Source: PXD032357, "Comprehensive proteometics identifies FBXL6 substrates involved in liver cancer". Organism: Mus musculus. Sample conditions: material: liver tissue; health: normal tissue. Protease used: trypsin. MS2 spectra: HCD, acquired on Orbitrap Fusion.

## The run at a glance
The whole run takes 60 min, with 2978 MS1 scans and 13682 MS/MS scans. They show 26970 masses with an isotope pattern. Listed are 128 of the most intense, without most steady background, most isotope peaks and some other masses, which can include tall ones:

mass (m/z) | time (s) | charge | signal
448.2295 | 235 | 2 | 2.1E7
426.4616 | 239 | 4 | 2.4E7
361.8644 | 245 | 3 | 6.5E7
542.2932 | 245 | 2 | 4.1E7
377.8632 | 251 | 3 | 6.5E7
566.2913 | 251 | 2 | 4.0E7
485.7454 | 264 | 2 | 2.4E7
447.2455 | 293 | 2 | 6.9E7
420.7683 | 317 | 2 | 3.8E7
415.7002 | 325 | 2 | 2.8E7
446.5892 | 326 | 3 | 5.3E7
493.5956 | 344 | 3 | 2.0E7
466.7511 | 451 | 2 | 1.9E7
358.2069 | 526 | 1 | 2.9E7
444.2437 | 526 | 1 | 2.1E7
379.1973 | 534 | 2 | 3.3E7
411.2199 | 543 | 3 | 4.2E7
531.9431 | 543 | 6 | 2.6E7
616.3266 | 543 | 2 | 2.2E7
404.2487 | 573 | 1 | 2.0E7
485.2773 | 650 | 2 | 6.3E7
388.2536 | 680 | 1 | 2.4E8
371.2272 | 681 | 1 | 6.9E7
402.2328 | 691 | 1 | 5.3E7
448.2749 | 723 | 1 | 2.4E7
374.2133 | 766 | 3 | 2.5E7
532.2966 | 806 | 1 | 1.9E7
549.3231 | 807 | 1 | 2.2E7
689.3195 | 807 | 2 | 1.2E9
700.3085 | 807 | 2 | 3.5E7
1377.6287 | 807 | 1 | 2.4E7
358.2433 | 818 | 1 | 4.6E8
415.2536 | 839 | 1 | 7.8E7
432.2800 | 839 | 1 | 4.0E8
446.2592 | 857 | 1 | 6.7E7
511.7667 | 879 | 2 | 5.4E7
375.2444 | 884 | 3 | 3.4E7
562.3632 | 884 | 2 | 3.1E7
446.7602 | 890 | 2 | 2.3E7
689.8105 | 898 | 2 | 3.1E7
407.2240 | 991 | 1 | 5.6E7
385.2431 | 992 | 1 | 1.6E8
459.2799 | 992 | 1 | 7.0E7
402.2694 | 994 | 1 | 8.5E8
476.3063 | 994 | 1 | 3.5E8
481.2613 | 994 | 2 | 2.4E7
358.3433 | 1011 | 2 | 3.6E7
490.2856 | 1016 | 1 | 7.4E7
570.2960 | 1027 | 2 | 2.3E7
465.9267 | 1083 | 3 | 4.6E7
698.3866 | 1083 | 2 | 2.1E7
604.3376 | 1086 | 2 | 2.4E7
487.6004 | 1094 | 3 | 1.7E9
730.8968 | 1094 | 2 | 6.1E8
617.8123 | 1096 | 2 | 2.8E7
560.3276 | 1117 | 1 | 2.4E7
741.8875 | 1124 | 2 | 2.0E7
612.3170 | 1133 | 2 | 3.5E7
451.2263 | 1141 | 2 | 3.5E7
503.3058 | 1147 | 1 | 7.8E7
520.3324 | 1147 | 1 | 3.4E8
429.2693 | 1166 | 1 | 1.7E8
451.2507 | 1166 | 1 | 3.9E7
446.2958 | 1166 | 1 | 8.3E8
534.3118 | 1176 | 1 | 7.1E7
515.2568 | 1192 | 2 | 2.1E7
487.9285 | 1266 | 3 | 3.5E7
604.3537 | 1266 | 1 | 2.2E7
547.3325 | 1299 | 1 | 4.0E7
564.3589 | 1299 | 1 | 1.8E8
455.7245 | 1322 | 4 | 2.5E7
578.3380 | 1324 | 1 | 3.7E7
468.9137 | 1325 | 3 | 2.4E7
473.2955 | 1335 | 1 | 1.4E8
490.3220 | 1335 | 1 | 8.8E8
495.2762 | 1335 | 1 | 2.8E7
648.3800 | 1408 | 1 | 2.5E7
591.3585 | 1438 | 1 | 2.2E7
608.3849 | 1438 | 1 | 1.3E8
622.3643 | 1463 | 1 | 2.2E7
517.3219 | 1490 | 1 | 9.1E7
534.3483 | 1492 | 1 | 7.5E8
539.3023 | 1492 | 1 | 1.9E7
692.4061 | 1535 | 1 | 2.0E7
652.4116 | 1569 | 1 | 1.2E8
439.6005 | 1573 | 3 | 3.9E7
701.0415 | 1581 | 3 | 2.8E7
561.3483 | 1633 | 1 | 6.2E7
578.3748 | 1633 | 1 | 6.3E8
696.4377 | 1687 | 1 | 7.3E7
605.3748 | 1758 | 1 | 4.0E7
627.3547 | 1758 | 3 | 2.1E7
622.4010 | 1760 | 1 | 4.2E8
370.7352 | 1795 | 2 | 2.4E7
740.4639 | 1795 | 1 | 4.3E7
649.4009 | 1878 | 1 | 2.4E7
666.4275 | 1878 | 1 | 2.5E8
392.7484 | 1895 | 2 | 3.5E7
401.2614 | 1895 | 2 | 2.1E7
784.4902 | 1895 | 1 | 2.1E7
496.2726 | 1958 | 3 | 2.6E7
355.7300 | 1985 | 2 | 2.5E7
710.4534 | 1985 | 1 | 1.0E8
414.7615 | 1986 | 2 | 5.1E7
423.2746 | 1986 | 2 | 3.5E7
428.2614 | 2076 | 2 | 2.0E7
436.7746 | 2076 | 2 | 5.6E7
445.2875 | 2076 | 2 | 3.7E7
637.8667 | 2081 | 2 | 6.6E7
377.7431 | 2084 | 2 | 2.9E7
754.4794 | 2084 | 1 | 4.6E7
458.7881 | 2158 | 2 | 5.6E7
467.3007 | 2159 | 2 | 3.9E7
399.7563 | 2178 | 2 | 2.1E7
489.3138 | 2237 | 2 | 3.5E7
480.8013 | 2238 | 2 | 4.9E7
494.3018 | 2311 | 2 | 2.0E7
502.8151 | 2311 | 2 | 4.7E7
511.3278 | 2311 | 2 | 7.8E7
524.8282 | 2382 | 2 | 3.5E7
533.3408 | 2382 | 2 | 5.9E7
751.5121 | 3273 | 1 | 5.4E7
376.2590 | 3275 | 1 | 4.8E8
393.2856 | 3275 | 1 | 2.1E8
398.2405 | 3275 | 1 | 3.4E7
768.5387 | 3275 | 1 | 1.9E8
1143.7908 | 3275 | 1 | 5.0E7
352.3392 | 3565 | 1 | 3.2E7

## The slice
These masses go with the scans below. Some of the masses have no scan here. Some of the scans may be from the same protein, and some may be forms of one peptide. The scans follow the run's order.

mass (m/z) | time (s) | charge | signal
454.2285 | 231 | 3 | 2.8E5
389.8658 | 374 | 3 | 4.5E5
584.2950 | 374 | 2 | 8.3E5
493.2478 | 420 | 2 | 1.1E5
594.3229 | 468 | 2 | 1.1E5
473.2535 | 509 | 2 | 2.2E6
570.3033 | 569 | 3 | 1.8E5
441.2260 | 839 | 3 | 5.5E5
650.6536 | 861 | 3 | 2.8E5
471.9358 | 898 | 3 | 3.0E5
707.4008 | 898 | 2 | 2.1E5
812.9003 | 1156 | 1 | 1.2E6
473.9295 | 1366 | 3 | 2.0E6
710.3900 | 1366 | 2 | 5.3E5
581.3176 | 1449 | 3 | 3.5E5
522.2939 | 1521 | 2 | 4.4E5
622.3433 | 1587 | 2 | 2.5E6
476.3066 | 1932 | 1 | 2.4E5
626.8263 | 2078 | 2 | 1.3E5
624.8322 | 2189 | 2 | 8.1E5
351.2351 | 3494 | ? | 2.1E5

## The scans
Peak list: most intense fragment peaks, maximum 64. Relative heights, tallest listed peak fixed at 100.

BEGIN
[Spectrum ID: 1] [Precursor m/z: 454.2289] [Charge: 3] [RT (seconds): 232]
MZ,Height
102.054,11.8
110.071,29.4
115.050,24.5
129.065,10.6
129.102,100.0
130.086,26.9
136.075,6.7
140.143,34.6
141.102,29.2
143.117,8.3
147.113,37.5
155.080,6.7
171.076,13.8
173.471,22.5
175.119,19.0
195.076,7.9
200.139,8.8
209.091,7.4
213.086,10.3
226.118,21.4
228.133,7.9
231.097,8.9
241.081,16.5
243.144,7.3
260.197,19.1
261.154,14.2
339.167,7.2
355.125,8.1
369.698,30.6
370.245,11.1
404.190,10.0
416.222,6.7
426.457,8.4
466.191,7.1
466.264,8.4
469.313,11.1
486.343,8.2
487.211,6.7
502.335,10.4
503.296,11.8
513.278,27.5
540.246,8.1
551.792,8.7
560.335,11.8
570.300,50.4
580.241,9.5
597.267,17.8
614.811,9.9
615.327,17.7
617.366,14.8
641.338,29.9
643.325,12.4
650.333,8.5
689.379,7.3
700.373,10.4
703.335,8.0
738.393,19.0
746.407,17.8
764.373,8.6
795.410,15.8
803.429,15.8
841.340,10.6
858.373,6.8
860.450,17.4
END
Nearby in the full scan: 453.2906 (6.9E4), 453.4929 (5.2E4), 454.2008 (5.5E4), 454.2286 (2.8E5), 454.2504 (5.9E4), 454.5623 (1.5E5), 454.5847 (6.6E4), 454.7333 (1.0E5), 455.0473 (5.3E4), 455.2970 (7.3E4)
Candidate: EENKGGEDK[GG]LK - high
Peak labels:
ion	m/z
y1-H2O	129.102
y1	147.113
y1-NH3	130.086
y2	260.197
b6-H2O	597.267
y5	746.407
y7	860.450
b2-H2O	241.081
y6	803.429
y4	617.366
a1	102.054
b8-H2O	841.340
y3	502.335
a2	231.097
y9 2+	551.792
b5-H2O	540.246
b3-H2O	355.125
int(KGG)	243.144

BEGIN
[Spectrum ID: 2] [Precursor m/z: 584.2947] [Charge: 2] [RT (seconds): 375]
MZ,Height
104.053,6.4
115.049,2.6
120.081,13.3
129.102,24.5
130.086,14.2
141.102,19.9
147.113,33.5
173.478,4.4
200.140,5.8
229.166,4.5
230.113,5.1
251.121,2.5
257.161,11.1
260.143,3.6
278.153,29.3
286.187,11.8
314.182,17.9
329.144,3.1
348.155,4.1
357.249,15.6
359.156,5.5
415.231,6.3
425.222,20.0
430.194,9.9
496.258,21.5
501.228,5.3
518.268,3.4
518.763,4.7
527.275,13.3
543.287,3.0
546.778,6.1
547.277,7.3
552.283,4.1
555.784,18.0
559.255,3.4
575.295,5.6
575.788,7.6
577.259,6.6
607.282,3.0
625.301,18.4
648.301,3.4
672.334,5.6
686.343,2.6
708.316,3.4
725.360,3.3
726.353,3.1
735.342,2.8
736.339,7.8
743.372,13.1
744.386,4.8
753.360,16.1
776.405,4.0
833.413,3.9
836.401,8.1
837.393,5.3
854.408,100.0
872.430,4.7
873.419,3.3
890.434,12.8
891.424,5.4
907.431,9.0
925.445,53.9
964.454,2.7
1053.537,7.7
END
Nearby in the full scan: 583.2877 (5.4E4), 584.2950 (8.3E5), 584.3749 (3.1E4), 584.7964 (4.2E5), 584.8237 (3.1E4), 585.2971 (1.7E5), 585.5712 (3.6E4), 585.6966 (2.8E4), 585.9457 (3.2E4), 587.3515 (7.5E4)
Candidate: K[GG]ATQEAFMK - high
Peak labels:
ion	m/z
y7	854.408
y8	925.445
y1	147.113
y2	278.153
y1-H2O	129.102
y4	496.258
y3	425.222
y5	625.301
b2	314.182
y6	753.360
y1-NH3	130.086
immonium F	120.081
b6	743.372
b7	890.434
a2	286.187
int(ATQE)	430.194
y8-H2O	907.431
y7-H2O	836.401
y6-NH3	736.339
immonium M	104.053
b3	415.231
precursor-H2O 2+	575.295
b5	672.334
int(TQE)	359.156
int(TQ)	230.113
b7-H2O	872.430
int(EAF)	348.155
y2-H2O	260.143
b6-H2O	725.360
int(QEA)	329.144
b4	543.287
y6-H2O	735.342

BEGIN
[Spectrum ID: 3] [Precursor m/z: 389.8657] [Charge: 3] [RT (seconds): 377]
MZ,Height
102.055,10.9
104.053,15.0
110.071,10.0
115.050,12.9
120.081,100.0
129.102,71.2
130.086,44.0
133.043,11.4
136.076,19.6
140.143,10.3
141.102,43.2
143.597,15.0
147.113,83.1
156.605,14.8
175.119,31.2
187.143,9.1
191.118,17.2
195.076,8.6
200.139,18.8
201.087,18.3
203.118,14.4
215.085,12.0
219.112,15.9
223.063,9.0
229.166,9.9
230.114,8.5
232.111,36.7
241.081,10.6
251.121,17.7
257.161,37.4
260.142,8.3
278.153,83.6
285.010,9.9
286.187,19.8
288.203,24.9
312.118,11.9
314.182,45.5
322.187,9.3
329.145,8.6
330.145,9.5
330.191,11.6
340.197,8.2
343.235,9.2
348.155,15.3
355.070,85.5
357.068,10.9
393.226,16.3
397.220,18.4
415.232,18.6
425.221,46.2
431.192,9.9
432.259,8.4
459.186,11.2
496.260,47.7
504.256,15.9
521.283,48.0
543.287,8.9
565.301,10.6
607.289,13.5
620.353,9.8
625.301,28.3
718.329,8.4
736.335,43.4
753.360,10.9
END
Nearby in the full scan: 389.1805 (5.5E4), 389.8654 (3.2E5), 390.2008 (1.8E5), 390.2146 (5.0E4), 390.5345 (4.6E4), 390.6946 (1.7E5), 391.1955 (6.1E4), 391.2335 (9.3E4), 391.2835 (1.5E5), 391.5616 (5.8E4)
Same neutral mass as scan 2, at another charge and at about the same time. Shared peaks include that scan's b3, b4, y1, y2, y3, y4, y5 and y6.
Candidate: K[GG]ATQEAFMK - high
Peak labels:
ion	m/z
immonium F	120.081
y2	278.153
y1	147.113
y1-H2O	129.102
y4	496.260
y3	425.221
b2	314.182
y1-NH3	130.086
y6-NH3	736.335
y5	625.301
a2	286.187
b3	415.232
b3-H2O	397.220
int(EA)	201.087
int(AF-CO)	191.118
int(AF)	219.112
int(EAF)	348.155
immonium M	104.053
y5-H2O	607.289
immonium E	102.055
y6	753.360
int(EAF-H2O)	330.145
b4	543.287
int(QEA)	329.145
int(TQ)	230.114
y2-H2O	260.142

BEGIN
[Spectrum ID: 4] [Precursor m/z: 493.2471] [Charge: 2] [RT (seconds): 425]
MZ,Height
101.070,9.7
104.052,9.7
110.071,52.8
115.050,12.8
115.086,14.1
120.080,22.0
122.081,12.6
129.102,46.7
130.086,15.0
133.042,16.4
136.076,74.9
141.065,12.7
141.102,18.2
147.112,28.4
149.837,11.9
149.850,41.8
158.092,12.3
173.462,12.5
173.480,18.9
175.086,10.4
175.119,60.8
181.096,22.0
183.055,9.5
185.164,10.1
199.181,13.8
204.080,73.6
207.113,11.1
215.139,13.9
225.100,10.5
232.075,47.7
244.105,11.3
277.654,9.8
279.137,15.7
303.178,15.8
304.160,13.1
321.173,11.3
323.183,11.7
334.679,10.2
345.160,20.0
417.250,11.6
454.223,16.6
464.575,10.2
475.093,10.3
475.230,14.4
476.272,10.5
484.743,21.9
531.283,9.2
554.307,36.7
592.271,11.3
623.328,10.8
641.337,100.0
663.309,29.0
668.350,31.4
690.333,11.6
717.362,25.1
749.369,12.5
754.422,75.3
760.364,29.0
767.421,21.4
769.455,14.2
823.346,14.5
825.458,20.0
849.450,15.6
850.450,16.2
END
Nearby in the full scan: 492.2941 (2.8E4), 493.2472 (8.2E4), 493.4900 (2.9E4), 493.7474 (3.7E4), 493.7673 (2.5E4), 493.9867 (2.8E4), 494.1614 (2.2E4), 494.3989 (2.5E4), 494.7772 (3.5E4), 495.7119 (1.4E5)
Candidate: C[Carbamidomethyl]ALSHLER - high
Peak labels:
ion	m/z
y5	641.337
y6	754.422
a2	204.080
y1	175.119
immonium H	110.071
b2	232.075
y4	554.307
b3	345.160
y7	825.458
a1	133.042
y2	304.160
y1-NH3	158.092
y3	417.250
y5 2+	321.173
y5-H2O	623.328
int(SH)	225.100
y4 2+	277.654

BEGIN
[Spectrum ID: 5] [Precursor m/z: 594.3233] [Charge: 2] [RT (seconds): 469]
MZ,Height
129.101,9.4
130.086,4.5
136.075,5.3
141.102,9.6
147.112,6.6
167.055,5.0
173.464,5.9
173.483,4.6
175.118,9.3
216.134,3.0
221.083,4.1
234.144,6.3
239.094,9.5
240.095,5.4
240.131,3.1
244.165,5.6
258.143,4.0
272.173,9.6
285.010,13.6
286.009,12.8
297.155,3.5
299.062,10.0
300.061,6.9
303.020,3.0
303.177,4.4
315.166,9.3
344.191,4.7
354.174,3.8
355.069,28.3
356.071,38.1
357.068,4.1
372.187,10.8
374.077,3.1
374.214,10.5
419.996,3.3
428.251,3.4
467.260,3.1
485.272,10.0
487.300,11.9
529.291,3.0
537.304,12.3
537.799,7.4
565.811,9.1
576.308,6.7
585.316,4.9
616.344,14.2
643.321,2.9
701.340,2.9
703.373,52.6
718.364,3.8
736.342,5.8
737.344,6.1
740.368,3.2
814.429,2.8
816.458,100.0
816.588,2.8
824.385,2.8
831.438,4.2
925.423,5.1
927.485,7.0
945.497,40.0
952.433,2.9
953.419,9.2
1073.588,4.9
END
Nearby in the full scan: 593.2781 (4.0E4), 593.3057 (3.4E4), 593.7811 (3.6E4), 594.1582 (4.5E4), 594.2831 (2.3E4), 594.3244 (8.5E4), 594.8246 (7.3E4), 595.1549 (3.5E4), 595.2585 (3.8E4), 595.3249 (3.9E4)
Candidate: K[GG]ELSEIAQR - high
Peak labels:
ion	m/z
y7	816.458
y6	703.373
y8	945.497
y5	616.344
y4	487.300
b2	372.187
y3	374.214
b3	485.272
y1	175.118
y8-H2O	927.485
precursor-H2O 2+	585.316
a2	344.191
y2	303.177
b2-H2O	354.174
b3-H2O	467.260
b5	701.340
b6	814.429

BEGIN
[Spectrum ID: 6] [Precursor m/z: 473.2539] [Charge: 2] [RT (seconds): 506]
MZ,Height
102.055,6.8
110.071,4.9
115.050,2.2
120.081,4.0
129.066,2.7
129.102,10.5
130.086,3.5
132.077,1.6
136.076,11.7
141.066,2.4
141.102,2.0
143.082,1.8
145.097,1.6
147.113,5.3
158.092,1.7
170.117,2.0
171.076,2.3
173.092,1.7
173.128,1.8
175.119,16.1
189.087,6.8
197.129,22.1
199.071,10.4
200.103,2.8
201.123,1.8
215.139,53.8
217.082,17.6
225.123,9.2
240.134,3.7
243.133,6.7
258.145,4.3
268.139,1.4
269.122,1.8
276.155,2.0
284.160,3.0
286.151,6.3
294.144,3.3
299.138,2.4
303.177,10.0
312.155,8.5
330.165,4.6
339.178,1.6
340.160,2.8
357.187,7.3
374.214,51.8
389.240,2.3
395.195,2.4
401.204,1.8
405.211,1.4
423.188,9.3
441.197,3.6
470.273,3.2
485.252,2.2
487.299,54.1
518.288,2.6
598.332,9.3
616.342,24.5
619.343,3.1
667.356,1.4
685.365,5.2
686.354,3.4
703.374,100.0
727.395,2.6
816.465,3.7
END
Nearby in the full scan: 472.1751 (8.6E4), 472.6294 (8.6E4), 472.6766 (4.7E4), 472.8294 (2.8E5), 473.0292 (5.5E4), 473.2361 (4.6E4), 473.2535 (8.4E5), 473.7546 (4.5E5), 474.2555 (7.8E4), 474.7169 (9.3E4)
Relative to scan 5, this peptide measures about 242.14 Da lighter. The peaks in common include that scan's y1, y2, y3, y4, y5, y6 and y7. Moved by the same mass: scan 5's b3 to 243.133 (b2 here).
Candidate: ELSEIAQR - high
Peak labels:
ion	m/z
y6	703.374
y4	487.299
a2	215.139
y3	374.214
y5	616.342
int(SE)	217.082
y1	175.119
int(SE-H2O)	199.071
y2	303.177
y5-H2O	598.332
b2-H2O	225.123
b3-H2O	312.155
y3-NH3	357.187
int(SE-CO)	189.087
a1	102.055
b2	243.133
y2-NH3	286.151
y6-H2O	685.365
b3	330.165
y7	816.465
b4-H2O	441.197
y4-NH3	470.273
int(AQ)	200.103
int(LS-CO)	173.128
int(SEIA)	401.204
int(LS)	201.123
y1-NH3	158.092

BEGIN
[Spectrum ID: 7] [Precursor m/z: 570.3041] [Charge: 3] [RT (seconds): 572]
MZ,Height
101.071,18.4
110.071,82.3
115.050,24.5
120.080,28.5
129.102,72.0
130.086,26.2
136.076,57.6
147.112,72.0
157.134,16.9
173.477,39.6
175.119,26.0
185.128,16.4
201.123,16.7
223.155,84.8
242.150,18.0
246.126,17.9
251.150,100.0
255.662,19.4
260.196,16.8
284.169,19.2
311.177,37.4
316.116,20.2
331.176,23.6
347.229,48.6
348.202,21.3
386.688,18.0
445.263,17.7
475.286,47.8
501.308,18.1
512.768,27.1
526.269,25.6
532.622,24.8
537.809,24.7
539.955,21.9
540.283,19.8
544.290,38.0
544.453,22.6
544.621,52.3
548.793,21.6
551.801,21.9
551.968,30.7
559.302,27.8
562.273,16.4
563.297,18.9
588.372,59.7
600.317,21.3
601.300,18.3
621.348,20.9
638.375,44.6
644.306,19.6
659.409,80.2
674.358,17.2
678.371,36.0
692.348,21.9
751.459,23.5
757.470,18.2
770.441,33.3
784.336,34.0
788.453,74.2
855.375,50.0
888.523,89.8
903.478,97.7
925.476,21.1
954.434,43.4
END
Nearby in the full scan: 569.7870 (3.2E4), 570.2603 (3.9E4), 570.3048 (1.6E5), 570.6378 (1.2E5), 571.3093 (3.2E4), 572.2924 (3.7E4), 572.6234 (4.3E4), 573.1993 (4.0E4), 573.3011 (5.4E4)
Candidate: HLK[GG]GQQDEALQSLK - high
Peak labels:
ion	m/z
b2	251.150
y8	903.478
a2	223.155
immonium H	110.071
y6	659.409
y7	788.453
y1	147.112
y1-H2O	129.102
y5	588.372
y3	347.229
y4	475.286
b5	678.371
y7-H2O	770.441
y1-NH3	130.086
b5-NH3 2+	331.176
int(DEA)	316.116
immonium Q	101.071
y2	260.196

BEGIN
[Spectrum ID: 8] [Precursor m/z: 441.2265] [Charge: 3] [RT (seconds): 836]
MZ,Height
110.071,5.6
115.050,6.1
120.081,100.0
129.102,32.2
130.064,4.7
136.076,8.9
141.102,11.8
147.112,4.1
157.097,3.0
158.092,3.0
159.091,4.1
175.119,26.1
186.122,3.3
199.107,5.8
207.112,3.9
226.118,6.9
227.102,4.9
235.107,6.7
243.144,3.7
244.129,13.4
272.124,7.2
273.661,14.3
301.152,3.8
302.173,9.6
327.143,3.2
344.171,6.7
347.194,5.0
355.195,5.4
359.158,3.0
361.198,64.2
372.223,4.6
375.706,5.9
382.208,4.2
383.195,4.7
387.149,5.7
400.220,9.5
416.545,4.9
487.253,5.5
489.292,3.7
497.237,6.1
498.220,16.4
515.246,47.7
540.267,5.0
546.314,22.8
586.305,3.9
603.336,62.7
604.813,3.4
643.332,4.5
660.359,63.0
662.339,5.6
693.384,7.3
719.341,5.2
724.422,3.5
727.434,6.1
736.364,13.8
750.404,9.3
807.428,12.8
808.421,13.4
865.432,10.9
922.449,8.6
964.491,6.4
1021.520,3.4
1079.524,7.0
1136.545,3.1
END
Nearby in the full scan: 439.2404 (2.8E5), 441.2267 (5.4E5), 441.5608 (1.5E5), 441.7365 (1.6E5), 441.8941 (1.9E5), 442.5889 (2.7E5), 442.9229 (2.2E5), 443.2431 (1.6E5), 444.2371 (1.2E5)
Candidate: KDGVDFGK[GG]WR - high
Peak labels:
ion	m/z
immonium F	120.081
y2	361.198
y4	660.359
y3	603.336
b5	515.246
int(GV-CO)	129.102
y1	175.119
b5-NH3	498.220
b2	244.129
y5	807.428
y3 2+	302.173
b4	400.220
y6	922.449
int(DGV)	272.124
b2-H2O	226.118
y2-NH3	344.171
b5-H2O	497.237
int(DGVD)	387.149
a5	487.253
b7	719.341
b2-NH3	227.102
b4-NH3	383.195
a4	372.223
y4-NH3	643.332
b4-H2O	382.208
immonium W	159.091
y3-NH3	586.305
b3	301.152
y7	1021.520
y1-NH3	158.092
int(GV)	157.097

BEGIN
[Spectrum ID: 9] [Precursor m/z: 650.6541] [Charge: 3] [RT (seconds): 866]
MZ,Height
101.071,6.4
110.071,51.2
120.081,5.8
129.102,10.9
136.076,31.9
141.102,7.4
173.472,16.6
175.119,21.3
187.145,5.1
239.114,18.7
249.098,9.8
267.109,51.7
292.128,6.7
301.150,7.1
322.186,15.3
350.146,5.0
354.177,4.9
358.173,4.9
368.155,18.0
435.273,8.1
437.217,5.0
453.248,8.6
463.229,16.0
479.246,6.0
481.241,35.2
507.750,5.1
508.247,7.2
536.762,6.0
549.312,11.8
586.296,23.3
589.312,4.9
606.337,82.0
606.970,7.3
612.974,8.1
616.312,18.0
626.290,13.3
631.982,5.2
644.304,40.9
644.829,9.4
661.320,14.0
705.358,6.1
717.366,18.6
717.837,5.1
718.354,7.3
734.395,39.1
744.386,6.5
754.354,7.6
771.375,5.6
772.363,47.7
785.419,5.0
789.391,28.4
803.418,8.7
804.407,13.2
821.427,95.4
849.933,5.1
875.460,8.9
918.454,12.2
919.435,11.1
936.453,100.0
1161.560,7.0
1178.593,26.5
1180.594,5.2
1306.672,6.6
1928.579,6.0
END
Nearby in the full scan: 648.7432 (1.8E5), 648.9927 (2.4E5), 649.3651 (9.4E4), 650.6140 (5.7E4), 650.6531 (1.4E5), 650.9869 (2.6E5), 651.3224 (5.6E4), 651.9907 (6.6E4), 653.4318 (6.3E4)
Candidate: HETLYQK[GG]DSQGNLFR - high
Peak labels:
ion	m/z
y8	936.453
y7	821.427
y5	606.337
b2	267.109
immonium H	110.071
b6	772.363
b5	644.304
y6	734.395
b4	481.241
immonium Y	136.076
y9	1178.593
y1	175.119
a2	239.114
y6-NH3	717.366
b3	368.155
a5	616.312
b4-H2O	463.229
y2	322.186
b5-H2O	626.290
y7-NH3	804.407
y4	549.312
y8-NH3	919.435
b2-H2O	249.098
y10-H2O 2+	644.829
y7-H2O	803.418
a4	453.248
y3	435.273
b6-H2O	754.354
y9-NH3	1161.560
int(YQ)	292.128
immonium Q	101.071
immonium F	120.081
b7 2+	507.750
b3-H2O	350.146
int(K[GG]D)	358.173
y5-NH3	589.312

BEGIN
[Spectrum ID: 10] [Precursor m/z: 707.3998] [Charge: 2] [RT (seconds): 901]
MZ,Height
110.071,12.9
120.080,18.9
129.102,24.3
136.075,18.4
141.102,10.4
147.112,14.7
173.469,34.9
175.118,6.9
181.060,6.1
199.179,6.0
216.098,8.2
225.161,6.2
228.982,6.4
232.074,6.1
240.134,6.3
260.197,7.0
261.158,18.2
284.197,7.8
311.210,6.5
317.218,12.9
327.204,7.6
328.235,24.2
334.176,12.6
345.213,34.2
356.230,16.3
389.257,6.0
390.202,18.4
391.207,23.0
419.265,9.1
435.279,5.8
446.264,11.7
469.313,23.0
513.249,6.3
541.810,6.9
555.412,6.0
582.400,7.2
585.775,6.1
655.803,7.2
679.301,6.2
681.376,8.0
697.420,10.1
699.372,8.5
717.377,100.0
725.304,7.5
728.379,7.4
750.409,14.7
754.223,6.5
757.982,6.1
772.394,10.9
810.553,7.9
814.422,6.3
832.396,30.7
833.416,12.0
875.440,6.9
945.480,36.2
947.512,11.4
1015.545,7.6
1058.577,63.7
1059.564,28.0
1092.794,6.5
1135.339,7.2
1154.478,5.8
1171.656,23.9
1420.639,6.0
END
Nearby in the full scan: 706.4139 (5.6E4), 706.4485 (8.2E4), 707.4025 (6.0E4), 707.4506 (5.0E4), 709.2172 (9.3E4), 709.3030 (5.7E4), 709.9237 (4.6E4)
Candidate: K[GG]LLLDPSSTPTK - high
Peak labels:
ion	m/z
y7	717.377
y10	1058.577
y9	945.480
y3	345.213
y8	832.396
y1-H2O	129.102
a2	328.235
y11	1171.656
b3	469.313
b2	356.230
y1	147.112
y4	446.264
b5	697.420
y7-H2O	699.372
y3-H2O	327.204
b4	582.400

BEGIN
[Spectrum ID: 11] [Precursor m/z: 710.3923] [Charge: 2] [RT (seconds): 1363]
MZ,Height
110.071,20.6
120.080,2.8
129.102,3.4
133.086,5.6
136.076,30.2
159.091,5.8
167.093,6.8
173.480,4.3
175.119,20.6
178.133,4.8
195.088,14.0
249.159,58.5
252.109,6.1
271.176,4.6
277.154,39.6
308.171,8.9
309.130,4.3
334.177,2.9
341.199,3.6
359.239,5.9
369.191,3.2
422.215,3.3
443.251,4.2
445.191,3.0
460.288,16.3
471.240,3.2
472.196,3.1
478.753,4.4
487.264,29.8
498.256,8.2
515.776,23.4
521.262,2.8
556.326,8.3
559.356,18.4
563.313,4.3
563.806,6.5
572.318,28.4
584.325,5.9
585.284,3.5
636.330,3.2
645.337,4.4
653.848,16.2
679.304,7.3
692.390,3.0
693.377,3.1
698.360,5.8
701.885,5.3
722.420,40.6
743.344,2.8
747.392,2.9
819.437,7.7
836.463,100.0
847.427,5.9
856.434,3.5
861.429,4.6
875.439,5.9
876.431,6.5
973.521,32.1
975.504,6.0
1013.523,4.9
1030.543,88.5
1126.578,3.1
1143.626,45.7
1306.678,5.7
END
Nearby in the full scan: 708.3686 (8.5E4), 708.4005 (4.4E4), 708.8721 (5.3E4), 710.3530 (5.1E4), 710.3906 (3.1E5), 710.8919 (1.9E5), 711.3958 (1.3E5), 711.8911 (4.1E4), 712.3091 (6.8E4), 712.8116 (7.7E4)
Candidate: LYLGHNYVTAIR - high
Peak labels:
ion	m/z
y7	836.463
y9	1030.543
a2	249.159
y10	1143.626
y6	722.420
b2	277.154
y8	973.521
immonium Y	136.076
y8 2+	487.264
y10 2+	572.318
y9 2+	515.776
y1	175.119
immonium H	110.071
y5	559.356
y4	460.288
y11 2+	653.848
int(GH)	195.088
int(LGH)	308.171
a5	556.326
y7-NH3	819.437
int(GH-CO)	167.093
y10-NH3 2+	563.806
int(HN)	252.109
y3	359.239
b5	584.325
b6	698.360
y11	1306.678
y9-NH3	1013.523
b7	861.429
y2-NH3	271.176
y11-NH3 2+	645.337
y8-NH3 2+	478.753
int(GHN)	309.130
y10-H2O 2+	563.313
b7-H2O 2+	422.215
int(GHNY)	472.196
int(YLG)	334.177

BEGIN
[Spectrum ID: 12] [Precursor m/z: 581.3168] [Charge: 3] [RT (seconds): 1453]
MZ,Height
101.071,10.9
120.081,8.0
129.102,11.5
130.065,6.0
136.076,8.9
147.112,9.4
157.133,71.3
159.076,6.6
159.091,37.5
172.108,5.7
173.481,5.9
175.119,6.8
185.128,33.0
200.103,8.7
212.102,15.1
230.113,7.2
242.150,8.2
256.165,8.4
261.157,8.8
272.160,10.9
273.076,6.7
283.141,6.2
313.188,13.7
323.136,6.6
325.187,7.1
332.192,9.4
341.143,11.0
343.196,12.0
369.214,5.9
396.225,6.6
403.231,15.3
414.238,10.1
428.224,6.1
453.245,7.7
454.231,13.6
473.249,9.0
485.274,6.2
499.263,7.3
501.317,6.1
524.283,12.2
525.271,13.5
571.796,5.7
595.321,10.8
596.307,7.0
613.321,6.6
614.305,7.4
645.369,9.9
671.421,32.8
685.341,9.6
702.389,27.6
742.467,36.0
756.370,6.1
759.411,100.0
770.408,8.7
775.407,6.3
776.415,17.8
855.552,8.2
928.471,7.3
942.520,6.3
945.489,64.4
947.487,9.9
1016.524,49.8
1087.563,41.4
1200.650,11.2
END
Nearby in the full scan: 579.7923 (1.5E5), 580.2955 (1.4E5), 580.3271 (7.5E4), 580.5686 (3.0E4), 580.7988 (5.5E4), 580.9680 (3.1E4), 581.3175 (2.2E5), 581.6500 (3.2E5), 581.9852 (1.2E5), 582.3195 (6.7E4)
Candidate: ALQASALAAWGGK[GG]AANK - high
Peak labels:
ion	m/z
y7	759.411
a2	157.133
y8	945.489
y9	1016.524
y10	1087.563
immonium W	159.091
b2	185.128
y6	702.389
y4	403.231
int(ASA-H2O)	212.102
b3	313.188
b5-NH3	454.231
b6-NH3	525.271
b6-H2O	524.283
int(ASAL)	343.196
y1-H2O	129.102
y11	1200.650
immonium Q	101.071
int(SAL)	272.160
y5	645.369
y3	332.192
y1	147.112
y8 2+	473.249
y2	261.157
int(QA)	200.103
y15-H2O 2+	770.408
int(ALA)	256.165
int(LQ)	242.150
b5-H2O	453.245
y8-NH3	928.471
int(K[GG]AAN)	499.263
int(ASA)	230.113
int(AS)	159.076
int(GGK[GG]A)	428.224
int(QA-CO)	172.108

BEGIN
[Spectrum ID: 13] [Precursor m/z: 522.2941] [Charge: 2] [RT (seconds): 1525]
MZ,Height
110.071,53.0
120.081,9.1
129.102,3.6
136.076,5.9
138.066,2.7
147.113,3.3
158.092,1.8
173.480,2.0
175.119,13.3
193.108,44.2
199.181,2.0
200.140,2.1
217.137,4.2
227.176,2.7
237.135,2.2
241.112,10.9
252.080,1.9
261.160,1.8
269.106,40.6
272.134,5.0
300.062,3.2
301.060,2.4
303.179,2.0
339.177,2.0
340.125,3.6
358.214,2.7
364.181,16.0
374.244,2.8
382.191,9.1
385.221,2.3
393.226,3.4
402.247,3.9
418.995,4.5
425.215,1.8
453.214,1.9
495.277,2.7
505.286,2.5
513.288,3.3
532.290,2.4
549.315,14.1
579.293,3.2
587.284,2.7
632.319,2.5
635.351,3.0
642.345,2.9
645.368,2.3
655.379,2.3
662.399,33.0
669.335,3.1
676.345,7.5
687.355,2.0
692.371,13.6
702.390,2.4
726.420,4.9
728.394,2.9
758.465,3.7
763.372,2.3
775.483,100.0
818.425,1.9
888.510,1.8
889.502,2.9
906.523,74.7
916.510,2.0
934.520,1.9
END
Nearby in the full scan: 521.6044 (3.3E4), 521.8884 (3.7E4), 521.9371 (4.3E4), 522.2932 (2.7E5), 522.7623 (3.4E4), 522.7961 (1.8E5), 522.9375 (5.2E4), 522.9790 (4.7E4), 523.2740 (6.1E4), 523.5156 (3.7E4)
Candidate: HMILFLNR - high
Peak labels:
ion	m/z
y6	775.483
y7	906.523
immonium H	110.071
b2	269.106
y5	662.399
b3-H2O	364.181
y4	549.315
y1	175.119
a2	241.112
b3	382.191
immonium F	120.081
y2-NH3	272.134
y3	402.247
precursor-H2O 2+	513.288
b5	642.345
y7-NH3	889.502
int(ILF)	374.244
b4	495.277
int(MIL)	358.214
int(IL)	227.176
int(MILF)	505.286
y4-NH3	532.290
y3-NH3	385.221
y5-NH3	645.368
int(IL-CO)	199.181
int(LF)	261.160
y1-NH3	158.092

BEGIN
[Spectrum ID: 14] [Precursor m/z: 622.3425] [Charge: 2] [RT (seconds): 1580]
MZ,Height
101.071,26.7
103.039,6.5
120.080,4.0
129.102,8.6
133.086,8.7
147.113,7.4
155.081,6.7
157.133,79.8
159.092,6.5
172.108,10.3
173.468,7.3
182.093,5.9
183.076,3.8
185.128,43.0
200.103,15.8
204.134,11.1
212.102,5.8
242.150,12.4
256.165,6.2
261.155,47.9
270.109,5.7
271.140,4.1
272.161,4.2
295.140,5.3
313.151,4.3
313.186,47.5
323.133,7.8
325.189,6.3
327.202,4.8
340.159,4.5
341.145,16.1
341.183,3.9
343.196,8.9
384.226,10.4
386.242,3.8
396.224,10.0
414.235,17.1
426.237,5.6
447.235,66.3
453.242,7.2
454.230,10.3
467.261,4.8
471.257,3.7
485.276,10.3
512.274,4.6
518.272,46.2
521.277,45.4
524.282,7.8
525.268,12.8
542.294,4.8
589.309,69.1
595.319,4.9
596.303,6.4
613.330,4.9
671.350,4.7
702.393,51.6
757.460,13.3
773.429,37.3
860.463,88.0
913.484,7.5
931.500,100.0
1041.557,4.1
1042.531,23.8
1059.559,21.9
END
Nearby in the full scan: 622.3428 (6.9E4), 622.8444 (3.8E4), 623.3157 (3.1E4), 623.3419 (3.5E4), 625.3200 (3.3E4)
Compared with scan 12, the neutral mass is about 498.26 Da lighter. The peaks in common include scan 12's b2, b3 and y1. Shifted by that mass: scan 12's y6 to 204.134 (y2 here), y7 to 261.155 (y3 here), y8 to 447.235 (y4 here), y9 to 518.272 (y5 here), y10 to 589.309 (y6 here).
Candidate: ALQASALAAWGGK - high
Peak labels:
ion	m/z
y10	931.500
y9	860.463
a2	157.133
y6	589.309
y4	447.235
y7	702.393
y3	261.155
b3	313.186
y5	518.272
y11-H2O 2+	521.277
b2	185.128
y8	773.429
immonium Q	101.071
y11-NH3	1042.531
y11	1059.559
int(QA)	200.103
b6-NH3	525.268
int(LQ)	242.150
y2	204.134
b4	384.226
b5-NH3	454.230
int(QA-CO)	172.108
int(ASAL)	343.196
y1-H2O	129.102
b6-H2O	524.282
y10-H2O	913.484
y1	147.113
b5-H2O	453.242
immonium W	159.092
int(ALA)	256.165
int(ALAA)	327.202
b6	542.294
int(SAL)	272.161
b5	471.257

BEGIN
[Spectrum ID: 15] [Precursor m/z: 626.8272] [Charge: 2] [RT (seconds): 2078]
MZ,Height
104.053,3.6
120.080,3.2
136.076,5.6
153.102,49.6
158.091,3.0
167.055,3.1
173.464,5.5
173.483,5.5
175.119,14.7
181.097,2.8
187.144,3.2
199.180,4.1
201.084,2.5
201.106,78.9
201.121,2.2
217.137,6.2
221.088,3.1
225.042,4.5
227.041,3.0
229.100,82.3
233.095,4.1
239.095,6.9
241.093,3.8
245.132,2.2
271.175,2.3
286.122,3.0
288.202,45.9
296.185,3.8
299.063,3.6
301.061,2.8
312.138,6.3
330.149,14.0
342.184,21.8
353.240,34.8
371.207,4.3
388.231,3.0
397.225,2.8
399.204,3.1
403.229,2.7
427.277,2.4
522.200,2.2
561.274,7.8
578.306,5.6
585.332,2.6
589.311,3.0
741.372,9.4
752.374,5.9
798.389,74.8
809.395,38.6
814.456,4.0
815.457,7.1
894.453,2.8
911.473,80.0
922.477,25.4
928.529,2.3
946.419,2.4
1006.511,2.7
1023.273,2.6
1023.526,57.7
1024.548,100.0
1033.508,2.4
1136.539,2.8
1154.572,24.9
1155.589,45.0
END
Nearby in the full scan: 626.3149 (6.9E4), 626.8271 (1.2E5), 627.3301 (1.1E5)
Candidate: PMILGYW[Trp->Kynurenin]NVR - fairly high
Peak labels:
ion	m/z
y8	1024.548
b2	229.100
y7	911.473
a2	201.106
y6	798.389
y9	1155.589
b3	342.184
y1	175.119
y5	741.372
y4-NH3	561.274
int(MI-CO)	217.137
immonium Y	136.076
y4	578.306
y3-NH3	371.207
immonium M	104.053
y3	388.231
y1-NH3	158.091
y7-NH3	894.453
int(MI)	245.132

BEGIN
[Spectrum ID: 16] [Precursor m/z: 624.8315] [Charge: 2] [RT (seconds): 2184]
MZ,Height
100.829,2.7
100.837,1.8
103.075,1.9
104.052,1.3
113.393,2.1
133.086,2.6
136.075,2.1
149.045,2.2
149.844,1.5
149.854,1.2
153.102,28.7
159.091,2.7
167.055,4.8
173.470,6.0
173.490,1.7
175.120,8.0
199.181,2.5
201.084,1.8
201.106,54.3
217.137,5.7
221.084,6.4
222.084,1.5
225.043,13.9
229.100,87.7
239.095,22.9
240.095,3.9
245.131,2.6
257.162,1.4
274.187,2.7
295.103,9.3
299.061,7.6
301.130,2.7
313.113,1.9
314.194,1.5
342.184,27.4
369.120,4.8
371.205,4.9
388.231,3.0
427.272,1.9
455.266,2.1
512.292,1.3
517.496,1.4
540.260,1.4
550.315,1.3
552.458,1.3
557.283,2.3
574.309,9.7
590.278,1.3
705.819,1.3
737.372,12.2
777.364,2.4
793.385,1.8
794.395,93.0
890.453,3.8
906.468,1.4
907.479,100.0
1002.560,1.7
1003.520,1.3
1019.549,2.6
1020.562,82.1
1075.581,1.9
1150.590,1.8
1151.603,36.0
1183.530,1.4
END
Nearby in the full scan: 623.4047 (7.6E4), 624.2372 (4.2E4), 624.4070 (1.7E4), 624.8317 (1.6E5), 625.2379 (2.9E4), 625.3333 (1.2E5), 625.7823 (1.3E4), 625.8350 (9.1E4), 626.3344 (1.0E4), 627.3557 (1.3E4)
Compared with scan 15, this peptide measures about 3.99 Da lighter. Recurring here: that scan's b2, b3, y1 and y3. Shifted by that mass: scan 15's y4 to 574.309, y5 to 737.372, y6 to 794.395, y7 to 907.479, y8 to 1020.562.
Candidate: PMILGYWNVR - high
Peak labels:
ion	m/z
y7	907.479
y6	794.395
b2	229.100
y8	1020.562
a2	201.106
y9	1151.603
b3	342.184
y5	737.372
y4	574.309
y1	175.120
int(MI-CO)	217.137
y3-NH3	371.205
y7-NH3	890.453
y3	388.231
int(WN)	301.130
immonium W	159.091
y2	274.187
int(MI)	245.131
y6-NH3	777.364
y4-NH3	557.283
immonium Y	136.075
b4	455.266
a4	427.272
y2-NH3	257.162
immonium M	104.052
b5	512.292

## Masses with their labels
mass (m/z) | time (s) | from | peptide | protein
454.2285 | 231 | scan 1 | EENKGGEDK[GG]LK | Ywhae
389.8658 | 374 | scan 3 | K[GG]ATQEAFMK | Aldob
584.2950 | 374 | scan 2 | K[GG]ATQEAFMK | Aldob
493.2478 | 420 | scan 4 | C[Carbamidomethyl]ALSHLER | Tf
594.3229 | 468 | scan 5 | K[GG]ELSEIAQR | Aldob
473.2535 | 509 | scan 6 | ELSEIAQR | Aldob
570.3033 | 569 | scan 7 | HLK[GG]GQQDEALQSLK | Ifit1
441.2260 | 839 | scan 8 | KDGVDFGK[GG]WR | Aldob
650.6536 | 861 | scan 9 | HETLYQK[GG]DSQGNLFR | Aldob
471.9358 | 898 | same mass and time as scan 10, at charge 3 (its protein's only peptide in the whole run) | K[GG]LLLDPSSTPTK | Lamtor1 (rests on one peptide)
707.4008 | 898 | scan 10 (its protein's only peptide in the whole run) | K[GG]LLLDPSSTPTK | Lamtor1 (rests on one peptide)
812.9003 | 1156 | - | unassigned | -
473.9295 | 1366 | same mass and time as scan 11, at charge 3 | LYLGHNYVTAIR | Tf
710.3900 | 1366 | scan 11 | LYLGHNYVTAIR | Tf
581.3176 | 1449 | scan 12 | ALQASALAAWGGK[GG]AANK | Aldob
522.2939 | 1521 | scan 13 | HMILFLNR | Tgm1
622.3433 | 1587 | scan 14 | ALQASALAAWGGK | Aldob
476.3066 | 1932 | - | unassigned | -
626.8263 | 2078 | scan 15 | PMILGYW[Trp->Kynurenin]NVR | Gstm1
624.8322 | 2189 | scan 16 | PMILGYWNVR | Gstm1
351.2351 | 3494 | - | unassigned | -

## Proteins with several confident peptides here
- Scans 2, 3, 5, 6, 8, 9, 12 and 14: 7 peptides of Fructose-bisphosphate aldolase B (Aldob, Q91Y97). These scans cover residues 14-22, 81-95, 140-149 and 305-330 of its 364 residues.
- Scans 4 and 11: 2 peptides of Serotransferrin (Tf, Q921I1). These scans cover residues 332-343 and 363-370 of its 697 residues.